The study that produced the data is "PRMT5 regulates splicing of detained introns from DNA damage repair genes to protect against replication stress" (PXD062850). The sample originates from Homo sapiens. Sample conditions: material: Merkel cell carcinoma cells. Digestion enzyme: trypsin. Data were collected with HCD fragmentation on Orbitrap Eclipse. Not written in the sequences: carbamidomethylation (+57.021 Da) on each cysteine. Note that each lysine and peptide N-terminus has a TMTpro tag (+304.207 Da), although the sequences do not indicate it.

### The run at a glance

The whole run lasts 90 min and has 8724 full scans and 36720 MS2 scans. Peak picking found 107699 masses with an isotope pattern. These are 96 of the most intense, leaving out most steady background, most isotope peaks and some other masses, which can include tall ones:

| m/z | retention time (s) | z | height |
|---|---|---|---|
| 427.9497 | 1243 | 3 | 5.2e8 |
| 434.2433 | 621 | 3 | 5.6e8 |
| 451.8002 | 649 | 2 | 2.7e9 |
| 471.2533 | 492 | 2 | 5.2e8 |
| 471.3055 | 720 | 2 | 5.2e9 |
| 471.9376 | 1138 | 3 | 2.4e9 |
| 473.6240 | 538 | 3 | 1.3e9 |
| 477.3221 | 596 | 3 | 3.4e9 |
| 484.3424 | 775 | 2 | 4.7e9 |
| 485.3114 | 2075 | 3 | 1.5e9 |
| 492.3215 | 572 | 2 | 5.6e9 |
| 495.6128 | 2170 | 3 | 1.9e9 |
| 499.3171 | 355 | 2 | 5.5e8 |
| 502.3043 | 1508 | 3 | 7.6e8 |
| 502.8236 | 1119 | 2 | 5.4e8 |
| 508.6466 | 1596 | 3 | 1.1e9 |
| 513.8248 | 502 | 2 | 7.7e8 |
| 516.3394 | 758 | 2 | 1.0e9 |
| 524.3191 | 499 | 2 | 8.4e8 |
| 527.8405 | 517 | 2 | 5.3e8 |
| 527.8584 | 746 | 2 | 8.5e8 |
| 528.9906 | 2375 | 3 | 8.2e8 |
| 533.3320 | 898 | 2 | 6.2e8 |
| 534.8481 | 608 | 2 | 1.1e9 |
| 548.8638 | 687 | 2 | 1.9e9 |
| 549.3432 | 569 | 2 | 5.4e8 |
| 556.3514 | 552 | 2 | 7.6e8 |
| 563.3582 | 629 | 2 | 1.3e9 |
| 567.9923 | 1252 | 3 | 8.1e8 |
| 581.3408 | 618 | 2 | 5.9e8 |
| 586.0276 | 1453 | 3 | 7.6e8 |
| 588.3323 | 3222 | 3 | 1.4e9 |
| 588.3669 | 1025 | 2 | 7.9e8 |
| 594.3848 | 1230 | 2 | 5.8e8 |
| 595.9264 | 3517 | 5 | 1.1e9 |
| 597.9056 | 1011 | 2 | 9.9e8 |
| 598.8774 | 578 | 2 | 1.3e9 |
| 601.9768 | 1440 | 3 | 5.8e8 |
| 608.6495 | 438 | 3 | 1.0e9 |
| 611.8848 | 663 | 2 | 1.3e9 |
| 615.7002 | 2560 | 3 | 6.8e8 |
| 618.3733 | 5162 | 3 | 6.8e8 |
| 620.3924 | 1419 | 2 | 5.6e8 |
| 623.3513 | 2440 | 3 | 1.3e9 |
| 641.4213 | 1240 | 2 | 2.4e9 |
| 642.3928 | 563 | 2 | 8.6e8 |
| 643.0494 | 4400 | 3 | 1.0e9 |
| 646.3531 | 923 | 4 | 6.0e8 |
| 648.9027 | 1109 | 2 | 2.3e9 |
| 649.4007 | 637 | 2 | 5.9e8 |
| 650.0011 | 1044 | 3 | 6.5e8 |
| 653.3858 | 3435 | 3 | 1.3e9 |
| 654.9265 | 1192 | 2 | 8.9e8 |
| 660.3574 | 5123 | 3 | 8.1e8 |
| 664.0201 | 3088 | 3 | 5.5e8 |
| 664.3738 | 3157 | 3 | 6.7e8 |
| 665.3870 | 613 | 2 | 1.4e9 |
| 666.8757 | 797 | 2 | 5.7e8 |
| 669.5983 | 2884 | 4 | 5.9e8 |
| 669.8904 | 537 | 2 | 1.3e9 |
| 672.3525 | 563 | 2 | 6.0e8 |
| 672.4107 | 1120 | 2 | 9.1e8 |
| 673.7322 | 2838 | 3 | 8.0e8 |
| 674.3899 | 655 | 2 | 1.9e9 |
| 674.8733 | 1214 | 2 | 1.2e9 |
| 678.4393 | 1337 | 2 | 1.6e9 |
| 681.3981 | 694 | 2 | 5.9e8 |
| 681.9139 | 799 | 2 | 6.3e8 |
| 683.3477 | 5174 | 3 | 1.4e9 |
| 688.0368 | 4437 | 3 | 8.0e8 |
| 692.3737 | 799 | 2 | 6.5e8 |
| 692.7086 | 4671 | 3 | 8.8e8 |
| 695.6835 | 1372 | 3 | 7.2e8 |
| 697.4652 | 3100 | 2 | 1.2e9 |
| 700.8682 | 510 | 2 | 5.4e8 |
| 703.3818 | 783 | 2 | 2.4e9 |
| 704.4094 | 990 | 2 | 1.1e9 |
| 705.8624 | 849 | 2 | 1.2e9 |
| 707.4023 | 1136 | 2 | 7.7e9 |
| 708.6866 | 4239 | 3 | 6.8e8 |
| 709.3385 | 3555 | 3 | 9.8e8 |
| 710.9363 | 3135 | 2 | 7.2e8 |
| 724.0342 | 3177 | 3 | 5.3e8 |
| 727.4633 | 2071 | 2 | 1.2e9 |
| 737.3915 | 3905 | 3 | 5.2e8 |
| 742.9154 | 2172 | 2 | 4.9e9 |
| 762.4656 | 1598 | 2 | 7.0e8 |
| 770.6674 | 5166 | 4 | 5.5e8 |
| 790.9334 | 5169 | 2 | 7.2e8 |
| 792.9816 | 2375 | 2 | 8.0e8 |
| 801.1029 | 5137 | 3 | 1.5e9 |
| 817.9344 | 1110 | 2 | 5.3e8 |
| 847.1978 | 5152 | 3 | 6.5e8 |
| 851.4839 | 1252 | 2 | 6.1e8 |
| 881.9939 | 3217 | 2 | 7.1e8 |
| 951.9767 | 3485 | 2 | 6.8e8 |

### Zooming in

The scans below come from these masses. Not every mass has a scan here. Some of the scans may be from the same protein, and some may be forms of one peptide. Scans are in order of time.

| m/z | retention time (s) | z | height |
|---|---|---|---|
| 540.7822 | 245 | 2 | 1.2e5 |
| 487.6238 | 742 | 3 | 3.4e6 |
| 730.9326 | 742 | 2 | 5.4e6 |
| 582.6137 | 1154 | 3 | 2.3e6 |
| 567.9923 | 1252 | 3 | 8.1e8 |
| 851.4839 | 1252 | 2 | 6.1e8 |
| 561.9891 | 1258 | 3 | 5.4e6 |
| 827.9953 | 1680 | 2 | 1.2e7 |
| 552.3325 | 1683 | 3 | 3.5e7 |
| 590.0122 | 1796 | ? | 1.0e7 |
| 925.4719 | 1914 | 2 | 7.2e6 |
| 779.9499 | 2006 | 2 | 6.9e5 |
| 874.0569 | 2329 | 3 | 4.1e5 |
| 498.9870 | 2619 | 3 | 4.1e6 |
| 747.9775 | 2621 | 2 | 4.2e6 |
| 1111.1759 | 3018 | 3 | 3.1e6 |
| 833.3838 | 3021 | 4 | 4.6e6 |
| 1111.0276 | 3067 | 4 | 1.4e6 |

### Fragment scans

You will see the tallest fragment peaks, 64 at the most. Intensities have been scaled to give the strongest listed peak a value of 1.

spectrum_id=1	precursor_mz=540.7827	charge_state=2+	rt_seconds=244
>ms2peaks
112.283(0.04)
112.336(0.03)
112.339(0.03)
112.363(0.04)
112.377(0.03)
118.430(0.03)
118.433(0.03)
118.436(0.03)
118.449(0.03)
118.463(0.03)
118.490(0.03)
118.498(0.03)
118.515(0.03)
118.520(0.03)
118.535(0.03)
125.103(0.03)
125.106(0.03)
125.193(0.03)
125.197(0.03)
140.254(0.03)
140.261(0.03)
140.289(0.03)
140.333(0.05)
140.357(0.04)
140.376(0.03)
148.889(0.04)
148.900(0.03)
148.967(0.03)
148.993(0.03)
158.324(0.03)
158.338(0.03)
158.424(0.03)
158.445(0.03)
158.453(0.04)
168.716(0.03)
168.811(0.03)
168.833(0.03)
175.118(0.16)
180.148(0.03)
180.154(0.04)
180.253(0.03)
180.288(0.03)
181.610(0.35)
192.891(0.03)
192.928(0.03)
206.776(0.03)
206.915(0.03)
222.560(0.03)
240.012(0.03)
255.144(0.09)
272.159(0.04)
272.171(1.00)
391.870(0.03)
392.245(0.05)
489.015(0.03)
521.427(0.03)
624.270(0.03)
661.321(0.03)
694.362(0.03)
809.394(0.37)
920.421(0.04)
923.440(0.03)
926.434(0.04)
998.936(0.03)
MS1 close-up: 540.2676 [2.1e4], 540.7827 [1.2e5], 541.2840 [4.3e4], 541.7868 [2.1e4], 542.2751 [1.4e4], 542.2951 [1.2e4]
Call: no reliable match

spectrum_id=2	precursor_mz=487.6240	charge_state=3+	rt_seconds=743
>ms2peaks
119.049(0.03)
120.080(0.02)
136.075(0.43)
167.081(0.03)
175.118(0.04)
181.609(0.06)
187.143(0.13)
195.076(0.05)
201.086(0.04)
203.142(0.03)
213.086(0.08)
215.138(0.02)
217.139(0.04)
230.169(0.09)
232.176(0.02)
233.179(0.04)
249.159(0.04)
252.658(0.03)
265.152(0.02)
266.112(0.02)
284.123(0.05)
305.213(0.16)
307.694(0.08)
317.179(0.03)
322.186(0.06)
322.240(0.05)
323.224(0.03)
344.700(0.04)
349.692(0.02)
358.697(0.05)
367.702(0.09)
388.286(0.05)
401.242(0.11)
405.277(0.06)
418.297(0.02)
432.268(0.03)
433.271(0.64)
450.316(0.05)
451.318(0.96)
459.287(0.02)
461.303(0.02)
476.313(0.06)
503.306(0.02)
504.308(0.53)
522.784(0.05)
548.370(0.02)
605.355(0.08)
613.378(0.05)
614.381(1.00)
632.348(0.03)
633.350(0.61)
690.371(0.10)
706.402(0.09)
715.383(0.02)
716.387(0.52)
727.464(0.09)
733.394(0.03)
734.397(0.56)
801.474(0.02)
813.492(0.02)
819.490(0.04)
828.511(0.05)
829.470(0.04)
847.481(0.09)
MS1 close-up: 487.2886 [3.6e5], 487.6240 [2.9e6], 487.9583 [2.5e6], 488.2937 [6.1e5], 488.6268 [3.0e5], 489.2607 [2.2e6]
Call: QAETLYK (99%)
Source protein: Kinesin light chain 1 (KLC1, Q07866)
Interpreted peaks: y2 614.381 | y1 451.318 | b1 433.271 | b3 633.350 | b4 734.397 | b2 504.308 | b4-H2O 716.387 | imm. Y 136.075 | cleaved tag 305.213 | TL-CO internal 187.143 | b5 847.481 | y3 727.464 | a4 706.402 | y2++ 307.694 | a3 605.355 | a1 405.277 | a2 476.313 | y4 828.511 | b5-H2O 829.470 | AE internal 201.086 | a5 819.490 | TL internal 215.138

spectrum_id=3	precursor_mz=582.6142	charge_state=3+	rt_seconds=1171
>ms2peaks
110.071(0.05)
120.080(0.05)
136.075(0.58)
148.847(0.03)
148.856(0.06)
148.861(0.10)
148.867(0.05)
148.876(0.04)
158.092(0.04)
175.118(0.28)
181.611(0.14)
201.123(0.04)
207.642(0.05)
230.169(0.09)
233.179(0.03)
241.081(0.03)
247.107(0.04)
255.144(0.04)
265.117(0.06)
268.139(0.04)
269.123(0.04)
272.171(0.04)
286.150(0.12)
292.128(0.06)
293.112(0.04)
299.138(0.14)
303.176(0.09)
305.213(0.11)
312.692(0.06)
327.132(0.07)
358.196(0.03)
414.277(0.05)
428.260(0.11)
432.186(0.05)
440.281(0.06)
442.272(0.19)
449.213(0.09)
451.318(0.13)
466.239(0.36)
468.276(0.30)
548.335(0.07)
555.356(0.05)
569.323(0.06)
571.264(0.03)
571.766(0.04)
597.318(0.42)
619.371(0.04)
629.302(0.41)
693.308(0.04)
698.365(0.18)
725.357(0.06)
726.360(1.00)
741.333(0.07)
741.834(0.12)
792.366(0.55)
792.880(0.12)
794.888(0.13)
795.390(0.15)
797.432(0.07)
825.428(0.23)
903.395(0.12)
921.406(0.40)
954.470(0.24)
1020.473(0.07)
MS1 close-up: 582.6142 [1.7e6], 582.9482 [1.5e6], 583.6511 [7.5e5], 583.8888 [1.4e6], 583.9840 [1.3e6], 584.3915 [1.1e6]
Call: YEEVEYYYQR (99%)
Source protein: Kinesin light chain 1 (KLC1, Q07866)
Interpreted peaks: b3 726.360 | imm. Y 136.075 | y5 792.366 | b2 597.318 | y4 629.302 | y6 921.406 | y3 466.239 | b1 468.276 | y1 175.118 | b5 954.470 | b4 825.428 | a3 698.365 | YY-CO internal 299.138 | y2-NH3 286.150 | y6-H2O 903.395 | cleaved tag 305.213 | y2 303.176 | y3-NH3 449.213 | y7 1020.473 | YY internal 327.132 | a4 797.432 | a1 440.281 | YQ internal 292.128 | EY-CO internal 265.117 | a2 569.323 | y1-NH3 158.092 | EY internal 293.112

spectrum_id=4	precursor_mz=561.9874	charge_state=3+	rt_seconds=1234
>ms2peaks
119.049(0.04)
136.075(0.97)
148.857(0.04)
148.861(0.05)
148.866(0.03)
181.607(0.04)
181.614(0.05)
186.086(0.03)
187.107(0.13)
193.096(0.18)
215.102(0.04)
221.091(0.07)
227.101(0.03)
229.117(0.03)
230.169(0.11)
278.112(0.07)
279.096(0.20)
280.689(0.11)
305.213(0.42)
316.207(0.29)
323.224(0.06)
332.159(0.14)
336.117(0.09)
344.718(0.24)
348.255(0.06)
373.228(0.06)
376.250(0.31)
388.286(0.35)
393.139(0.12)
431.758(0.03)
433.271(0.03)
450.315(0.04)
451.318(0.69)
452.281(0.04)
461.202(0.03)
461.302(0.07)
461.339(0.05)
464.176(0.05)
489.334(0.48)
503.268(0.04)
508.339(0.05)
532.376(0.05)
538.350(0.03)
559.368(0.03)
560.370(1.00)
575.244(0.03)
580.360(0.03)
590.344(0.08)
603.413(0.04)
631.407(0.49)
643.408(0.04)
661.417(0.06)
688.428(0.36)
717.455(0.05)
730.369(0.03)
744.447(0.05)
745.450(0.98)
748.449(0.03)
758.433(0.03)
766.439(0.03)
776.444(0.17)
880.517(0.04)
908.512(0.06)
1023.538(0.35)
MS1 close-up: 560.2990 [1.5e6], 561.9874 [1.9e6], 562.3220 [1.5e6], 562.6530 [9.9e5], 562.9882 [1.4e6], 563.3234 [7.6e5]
Call: ALAAGGYDVE(-18.01)K (65%)
Source protein: Histone H1.5 (H1-5, P16401), if the peptide is right
Interpreted peaks: b3 560.370 | b6 745.450 | imm. Y 136.075 | y1 451.318 | b4 631.407 | b2 489.334 | cleaved tag 305.213 | b5 688.428 | b8 1023.538 | b1 376.250 | YD internal 279.096 | GY-CO internal 193.096 | y4 776.444 | DV-CO internal 187.107 | GGYD internal 393.139 | GYD internal 336.117 | GY internal 221.091 | GGY internal 278.112 | a1 348.255 | y3 661.417 | b7 908.512 | a6 717.455 | a3 532.376 | a2 461.339 | a7 880.517 | a4 603.413 | DV internal 215.102 | y3-H2O 643.408 | y4-H2O 758.433 | AGG internal 186.086

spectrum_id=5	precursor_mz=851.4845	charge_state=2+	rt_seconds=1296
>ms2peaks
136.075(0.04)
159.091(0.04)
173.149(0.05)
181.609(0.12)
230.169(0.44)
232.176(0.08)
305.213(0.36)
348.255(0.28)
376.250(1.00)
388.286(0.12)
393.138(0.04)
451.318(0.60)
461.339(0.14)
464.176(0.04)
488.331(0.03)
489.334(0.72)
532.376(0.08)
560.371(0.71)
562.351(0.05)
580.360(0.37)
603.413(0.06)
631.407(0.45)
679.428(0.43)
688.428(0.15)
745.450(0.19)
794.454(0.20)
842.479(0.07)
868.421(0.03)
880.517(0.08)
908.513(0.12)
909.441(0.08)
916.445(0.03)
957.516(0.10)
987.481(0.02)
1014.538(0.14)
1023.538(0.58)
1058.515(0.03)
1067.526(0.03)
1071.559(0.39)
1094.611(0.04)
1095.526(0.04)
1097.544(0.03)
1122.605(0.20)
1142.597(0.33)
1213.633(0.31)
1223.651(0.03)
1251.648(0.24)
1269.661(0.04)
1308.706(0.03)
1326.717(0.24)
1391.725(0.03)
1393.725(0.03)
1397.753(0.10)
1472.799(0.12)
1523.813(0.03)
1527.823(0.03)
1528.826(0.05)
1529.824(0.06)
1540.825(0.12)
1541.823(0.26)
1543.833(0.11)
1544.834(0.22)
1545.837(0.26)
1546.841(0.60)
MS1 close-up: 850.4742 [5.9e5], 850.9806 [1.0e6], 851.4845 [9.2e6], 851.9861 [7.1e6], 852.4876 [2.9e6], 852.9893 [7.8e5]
Call: ALAAGGYDVEK (99%)
Source protein: Histone H1.5 (H1-5, P16401)
Interpreted peaks: b1 376.250 | b2 489.334 | b3 560.371 | y1 451.318 | b8 1023.538 | b4 631.407 | y3 679.428 | y7 1071.559 | y2 580.360 | cleaved tag 305.213 | y8 1142.597 | y9 1213.633 | a1 348.255 | b10 1251.648 | y10 1326.717 | b9 1122.605 | y4 794.454 | b6 745.450 | b5 688.428 | a2 461.339 | y6 1014.538 | b7 908.513 | y5 957.516 | a7 880.517 | a3 532.376 | parent-H2O++ 842.479 | a4 603.413 | y2-H2O 562.351 | imm. Y 136.075 | a9 1094.611 | GGYD internal 393.138 | a10 1223.651 | y10-H2O 1308.706

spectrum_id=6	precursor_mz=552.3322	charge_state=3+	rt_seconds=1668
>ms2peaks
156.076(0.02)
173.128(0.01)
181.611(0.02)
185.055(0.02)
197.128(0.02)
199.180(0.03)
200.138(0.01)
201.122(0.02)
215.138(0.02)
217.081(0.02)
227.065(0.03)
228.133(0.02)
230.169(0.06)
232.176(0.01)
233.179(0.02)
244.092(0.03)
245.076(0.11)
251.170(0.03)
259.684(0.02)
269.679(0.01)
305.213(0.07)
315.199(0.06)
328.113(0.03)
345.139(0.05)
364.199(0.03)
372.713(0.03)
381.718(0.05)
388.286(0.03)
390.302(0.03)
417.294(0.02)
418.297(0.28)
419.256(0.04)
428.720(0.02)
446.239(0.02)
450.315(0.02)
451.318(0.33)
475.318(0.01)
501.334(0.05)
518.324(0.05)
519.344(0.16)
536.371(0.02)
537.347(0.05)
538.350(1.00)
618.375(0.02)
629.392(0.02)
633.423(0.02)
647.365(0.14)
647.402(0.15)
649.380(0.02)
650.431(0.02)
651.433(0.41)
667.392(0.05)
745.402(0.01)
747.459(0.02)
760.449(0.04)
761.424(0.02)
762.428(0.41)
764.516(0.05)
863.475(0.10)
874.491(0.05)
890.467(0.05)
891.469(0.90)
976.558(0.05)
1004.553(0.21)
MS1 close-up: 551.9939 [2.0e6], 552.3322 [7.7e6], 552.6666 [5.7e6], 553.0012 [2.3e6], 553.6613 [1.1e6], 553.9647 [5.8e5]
Call: LTQDEIISK (99%)
Source protein: Kinesin light chain 1 (KLC1, Q07866)
Interpreted peaks: y2 538.350 | b5 891.469 | y3 651.433 | b4 762.428 | y1 451.318 | b1 418.297 | b6 1004.553 | b2 519.344 | b3 647.402 | DE internal 245.076 | a5 863.475 | cleaved tag 305.213 | b2-H2O 501.334 | TQD internal 345.139 | y4 764.516 | a6 976.558 | a1 390.302 | QD internal 244.092 | DE-H2O internal 227.065 | b3-H2O 629.392 | IS internal 201.122 | y3-H2O 633.423 | DE-CO internal 217.081 | IS-CO internal 173.128 | y2++ 269.679 | b4-NH3 745.402

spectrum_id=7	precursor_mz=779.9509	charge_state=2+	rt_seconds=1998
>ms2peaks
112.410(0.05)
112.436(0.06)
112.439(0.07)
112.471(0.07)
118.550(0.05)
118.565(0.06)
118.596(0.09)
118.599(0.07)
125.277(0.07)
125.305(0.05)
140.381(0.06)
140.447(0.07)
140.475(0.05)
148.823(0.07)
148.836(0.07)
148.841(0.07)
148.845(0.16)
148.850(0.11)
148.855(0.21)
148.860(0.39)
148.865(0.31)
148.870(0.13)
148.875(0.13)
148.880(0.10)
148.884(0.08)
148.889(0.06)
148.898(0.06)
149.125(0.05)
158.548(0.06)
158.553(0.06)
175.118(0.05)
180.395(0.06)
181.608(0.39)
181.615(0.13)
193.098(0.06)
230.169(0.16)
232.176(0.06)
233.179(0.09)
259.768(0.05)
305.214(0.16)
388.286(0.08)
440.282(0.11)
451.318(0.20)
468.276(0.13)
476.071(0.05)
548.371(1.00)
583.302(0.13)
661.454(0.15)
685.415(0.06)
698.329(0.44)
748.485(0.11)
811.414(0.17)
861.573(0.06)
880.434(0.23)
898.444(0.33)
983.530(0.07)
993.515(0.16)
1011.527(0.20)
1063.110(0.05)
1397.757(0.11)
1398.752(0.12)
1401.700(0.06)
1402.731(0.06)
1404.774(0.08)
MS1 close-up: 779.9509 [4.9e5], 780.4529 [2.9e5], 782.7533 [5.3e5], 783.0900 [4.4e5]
Call: YDDISLPK (99%)
Source protein: Suppressor of tumorigenicity 7 protein (ST7, Q9NRC1) (or a close relative)
Interpreted peaks: y2 548.371 | b3 698.329 | b5 898.444 | b5-H2O 880.434 | b6 1011.527 | y1 451.318 | b4 811.414 | b6-H2O 993.515 | cleaved tag 305.214 | y3 661.454 | b1 468.276 | b2 583.302 | y4 748.485 | a1 440.282 | a6 983.530 | y5 861.573

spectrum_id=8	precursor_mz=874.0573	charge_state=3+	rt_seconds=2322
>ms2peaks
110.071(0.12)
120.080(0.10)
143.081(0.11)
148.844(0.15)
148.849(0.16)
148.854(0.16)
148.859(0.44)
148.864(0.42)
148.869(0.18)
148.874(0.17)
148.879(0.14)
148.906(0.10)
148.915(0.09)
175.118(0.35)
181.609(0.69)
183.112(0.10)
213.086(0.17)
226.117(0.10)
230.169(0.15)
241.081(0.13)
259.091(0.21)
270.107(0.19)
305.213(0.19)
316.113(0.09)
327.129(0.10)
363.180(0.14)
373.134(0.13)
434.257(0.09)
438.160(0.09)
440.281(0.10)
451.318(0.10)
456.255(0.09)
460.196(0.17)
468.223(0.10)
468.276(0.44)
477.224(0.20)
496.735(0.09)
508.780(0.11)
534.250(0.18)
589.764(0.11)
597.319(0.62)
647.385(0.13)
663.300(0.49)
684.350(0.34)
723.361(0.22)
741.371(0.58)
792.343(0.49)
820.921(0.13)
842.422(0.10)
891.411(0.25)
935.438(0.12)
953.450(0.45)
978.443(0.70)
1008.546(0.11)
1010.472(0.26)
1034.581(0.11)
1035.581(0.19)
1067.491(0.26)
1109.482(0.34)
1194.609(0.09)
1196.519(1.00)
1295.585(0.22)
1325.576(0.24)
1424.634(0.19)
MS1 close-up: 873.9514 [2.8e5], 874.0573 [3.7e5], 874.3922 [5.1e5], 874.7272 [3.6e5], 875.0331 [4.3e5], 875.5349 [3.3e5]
Call: YESGPDGGEEVSMSVEWNGMR (99%)
Source protein: a variant or close relative of Kinesin light chain 1 (KLC1, Q07866)
Interpreted peaks: y8 978.443 | b2 597.319 | b4 741.371 | y6 792.343 | y5 663.300 | b6 953.450 | b1 468.276 | y1 175.118 | b3 684.350 | y9 1109.482 | b7 1010.472 | b8 1067.491 | y7 891.411 | b10 1325.576 | b4-H2O 723.361 | y11 1295.585 | EE internal 259.091 | y4 477.224 | GPD internal 270.107 | b11 1424.634 | cleaved tag 305.213 | PD internal 213.086 | y4-NH3 460.196 | y3 363.180 | EE-H2O internal 241.081 | GGEE internal 373.134 | b6-H2O 935.438 | GPDG internal 327.129 | a1 440.281 | GEE internal 316.113

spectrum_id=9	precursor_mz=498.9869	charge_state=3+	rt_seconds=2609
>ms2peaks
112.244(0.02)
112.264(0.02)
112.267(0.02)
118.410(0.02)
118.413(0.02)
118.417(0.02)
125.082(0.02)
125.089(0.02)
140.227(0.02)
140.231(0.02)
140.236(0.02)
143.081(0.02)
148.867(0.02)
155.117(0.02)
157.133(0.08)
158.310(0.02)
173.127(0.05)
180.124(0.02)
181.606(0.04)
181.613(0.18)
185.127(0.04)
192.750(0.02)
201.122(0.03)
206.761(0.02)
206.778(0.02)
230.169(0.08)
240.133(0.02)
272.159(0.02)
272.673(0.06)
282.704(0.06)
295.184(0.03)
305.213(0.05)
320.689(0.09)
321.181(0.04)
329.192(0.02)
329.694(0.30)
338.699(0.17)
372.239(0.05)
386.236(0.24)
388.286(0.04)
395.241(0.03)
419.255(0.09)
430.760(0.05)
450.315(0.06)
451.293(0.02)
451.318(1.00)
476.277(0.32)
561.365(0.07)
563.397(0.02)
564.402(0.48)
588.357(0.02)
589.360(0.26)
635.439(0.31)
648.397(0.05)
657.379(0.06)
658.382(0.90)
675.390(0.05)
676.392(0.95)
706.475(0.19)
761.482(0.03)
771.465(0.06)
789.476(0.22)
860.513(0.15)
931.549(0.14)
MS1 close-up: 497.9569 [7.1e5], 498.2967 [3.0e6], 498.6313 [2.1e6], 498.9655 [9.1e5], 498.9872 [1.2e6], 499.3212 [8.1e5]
Call: NGLSLAALK (99%)
Source protein: Histone H1.5 (H1-5, P16401)
Interpreted peaks: y1 451.318 | b4 676.392 | b4-H2O 658.382 | y2 564.402 | b2 476.277 | y3 635.439 | b3 589.360 | b5 789.476 | y4 706.475 | b6 860.513 | b7 931.549 | b1 419.255 | LA-CO internal 157.133 | a3 561.365 | y2++ 282.704 | b5-H2O 771.465 | cleaved tag 305.213 | LS-CO internal 173.127 | a4 648.397 | LA internal 185.127 | a5 761.482 | LS internal 201.122 | SLA internal 272.159 | AA internal 143.081

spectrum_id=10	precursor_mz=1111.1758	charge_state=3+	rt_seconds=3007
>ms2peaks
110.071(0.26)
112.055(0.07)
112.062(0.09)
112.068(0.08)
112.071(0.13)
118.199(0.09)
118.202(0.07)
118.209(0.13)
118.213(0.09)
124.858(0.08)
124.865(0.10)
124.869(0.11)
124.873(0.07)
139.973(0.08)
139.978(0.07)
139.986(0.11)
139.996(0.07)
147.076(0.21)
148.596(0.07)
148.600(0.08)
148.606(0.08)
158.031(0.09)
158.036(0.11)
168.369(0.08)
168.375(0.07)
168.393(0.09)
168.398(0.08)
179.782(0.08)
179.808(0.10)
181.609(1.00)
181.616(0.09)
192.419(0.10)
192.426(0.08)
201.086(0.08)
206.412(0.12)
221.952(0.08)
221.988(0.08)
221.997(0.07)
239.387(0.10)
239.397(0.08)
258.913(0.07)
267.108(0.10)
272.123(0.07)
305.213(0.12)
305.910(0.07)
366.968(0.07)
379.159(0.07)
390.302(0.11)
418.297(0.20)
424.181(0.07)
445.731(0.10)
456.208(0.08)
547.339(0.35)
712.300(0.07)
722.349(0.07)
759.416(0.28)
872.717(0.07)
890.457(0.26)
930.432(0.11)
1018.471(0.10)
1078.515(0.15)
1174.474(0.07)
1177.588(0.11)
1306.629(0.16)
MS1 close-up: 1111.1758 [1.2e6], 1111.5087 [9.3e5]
Call: IEPDMMGVEHGFETASHEGEAGPSAEALQ with an M+1 precursor (90%)
Source protein: Nucleus accumbens-associated protein 1 (NACC1, Q96RE7)
Interpreted peaks: b2 547.339 | b4 759.416 | imm. H 110.071 | b5 890.457 | y1 147.076 | b1 418.297 | b9 1306.629 | b7 1078.515 | cleaved tag 305.213 | b14-H2O++ 930.432 | a1 390.302 | b8 1177.588 | b16++ 1018.471 | PSAEA internal 456.208 | AEA internal 272.123 | b10++ 722.349

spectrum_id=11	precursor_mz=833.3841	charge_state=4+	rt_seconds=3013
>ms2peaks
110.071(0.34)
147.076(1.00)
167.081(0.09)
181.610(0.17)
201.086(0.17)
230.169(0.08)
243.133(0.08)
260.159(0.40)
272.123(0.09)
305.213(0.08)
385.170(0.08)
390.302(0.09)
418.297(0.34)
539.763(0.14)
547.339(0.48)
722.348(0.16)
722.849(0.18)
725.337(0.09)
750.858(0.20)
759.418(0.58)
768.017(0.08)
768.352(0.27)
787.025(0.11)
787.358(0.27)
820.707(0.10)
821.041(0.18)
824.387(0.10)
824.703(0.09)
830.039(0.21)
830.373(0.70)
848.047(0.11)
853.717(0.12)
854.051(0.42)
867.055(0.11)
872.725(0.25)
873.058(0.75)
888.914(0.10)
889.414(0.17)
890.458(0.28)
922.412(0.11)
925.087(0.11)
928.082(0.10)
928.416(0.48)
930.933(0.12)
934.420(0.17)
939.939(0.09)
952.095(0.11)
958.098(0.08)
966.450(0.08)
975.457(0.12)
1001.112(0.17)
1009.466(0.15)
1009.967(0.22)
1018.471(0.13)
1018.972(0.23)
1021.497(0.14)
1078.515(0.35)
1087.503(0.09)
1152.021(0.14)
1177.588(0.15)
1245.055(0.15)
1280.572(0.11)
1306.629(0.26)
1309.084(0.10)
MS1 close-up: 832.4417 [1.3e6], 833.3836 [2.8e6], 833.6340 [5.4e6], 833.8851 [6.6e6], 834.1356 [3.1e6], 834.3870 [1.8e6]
Call: IEPDMMGVEHGFETASHEGEAGPSAEALQ (99%)
Source protein: Nucleus accumbens-associated protein 1 (NACC1, Q96RE7)
Interpreted peaks: y1 147.076 | b22+++ 13C 873.058 | b4 759.418 | b2 547.339 | y2 260.159 | b7 1078.515 | imm. H 110.071 | b1 418.297 | b5 890.458 | b19+++ 13C 787.358 | b9 1306.629 | b22+++ 872.725 | b16++ 13C 1018.972 | b16-H2O++ 13C 1009.967 | b20+++ 830.039 | b11++ 750.858 | b10++ 13C 722.849 | b13++ 13C 889.414 | EA internal 201.086 | b10++ 722.348 | b8 1177.588 | b16-H2O++ 1009.466 | b6 1021.497 | b16++ 1018.471 | b21+++ 853.717 | b19+++ 787.025 | b13++ 888.914 | b12++ 824.387 | a1 390.302 | AEA internal 272.123 | PSAE internal 385.170 | b18+++ 768.017 | y2-NH3 243.133 | cleaved tag 305.213

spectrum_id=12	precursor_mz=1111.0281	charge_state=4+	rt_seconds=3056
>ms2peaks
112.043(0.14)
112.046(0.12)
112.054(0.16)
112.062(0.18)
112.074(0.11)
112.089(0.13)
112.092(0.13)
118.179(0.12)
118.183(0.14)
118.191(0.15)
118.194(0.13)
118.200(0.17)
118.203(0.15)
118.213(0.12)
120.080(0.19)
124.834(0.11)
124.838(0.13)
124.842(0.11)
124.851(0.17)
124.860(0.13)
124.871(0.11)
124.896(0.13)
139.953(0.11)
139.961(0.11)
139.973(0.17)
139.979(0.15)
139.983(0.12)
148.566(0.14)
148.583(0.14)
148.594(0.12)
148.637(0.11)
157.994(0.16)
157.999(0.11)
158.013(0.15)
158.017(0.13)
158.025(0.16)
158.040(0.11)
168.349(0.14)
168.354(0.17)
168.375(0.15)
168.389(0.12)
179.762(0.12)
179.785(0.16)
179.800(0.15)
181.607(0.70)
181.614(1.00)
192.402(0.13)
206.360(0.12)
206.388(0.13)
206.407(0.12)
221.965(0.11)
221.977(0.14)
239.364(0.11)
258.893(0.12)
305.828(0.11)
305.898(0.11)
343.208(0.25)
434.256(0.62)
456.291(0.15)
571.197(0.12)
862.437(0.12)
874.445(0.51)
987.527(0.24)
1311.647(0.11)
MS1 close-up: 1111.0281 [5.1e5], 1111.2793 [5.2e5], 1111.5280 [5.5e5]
Call: EPLDDLFPNDEDDPGQGIQQQHSSAAAAAQQGGYEIPAR with an M+1 precursor (55%)
Source protein: Kinesin light chain 1 (KLC1, Q07866), if the peptide is right
Interpreted peaks: b1 434.256 | b5 874.445 | y3 343.208 | b6 987.527 | imm. F 120.080 | y4 456.291 | y8 862.437

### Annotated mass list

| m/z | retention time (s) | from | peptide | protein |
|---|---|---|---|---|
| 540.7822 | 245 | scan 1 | not assigned | - |
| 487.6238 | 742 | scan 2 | QAETLYK | KLC1 |
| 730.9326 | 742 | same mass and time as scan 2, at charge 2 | QAETLYK | KLC1 |
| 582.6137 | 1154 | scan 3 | YEEVEYYYQR | KLC1 |
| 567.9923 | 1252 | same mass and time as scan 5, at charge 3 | ALAAGGYDVEK | H1-5 |
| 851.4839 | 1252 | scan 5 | ALAAGGYDVEK | H1-5 |
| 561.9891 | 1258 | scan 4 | ALAAGGYDVE(-18.01)K (uncertain) | H1-5, if the peptide is right |
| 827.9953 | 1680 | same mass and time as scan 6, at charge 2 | LTQDEIISK | KLC1 |
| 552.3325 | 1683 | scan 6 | LTQDEIISK | KLC1 |
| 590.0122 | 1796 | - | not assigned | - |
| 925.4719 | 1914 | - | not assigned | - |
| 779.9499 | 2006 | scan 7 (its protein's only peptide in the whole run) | YDDISLPK | ST7 (or a close relative) (rests on one peptide) |
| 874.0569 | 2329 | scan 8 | YESGPDGGEEVSMSVEWNGMR | a variant or close relative of KLC1 |
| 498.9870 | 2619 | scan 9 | NGLSLAALK | H1-5 |
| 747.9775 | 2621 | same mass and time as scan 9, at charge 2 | NGLSLAALK | H1-5 |
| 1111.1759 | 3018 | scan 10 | IEPDMMGVEHGFETASHEGEAGPSAEALQ with an M+1 precursor | NACC1 |
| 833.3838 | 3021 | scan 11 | IEPDMMGVEHGFETASHEGEAGPSAEALQ | NACC1 |
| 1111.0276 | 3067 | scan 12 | EPLDDLFPNDEDDPGQGIQQQHSSAAAAAQQGGYEIPAR with an M+1 precursor (uncertain) | KLC1, if the peptide is right |

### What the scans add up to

- Scans 2, 3, 6 and 8: 4 peptides of Kinesin light chain 1 (KLC1, Q07866) or of its close relatives. Scan 12 may belong here too.
- Scans 5 and 9: 2 peptides of Histone H1.5 (H1-5, P16401). These scans cover residues 58-66 and 68-78 of its 226 residues. Scan 4 may belong here too.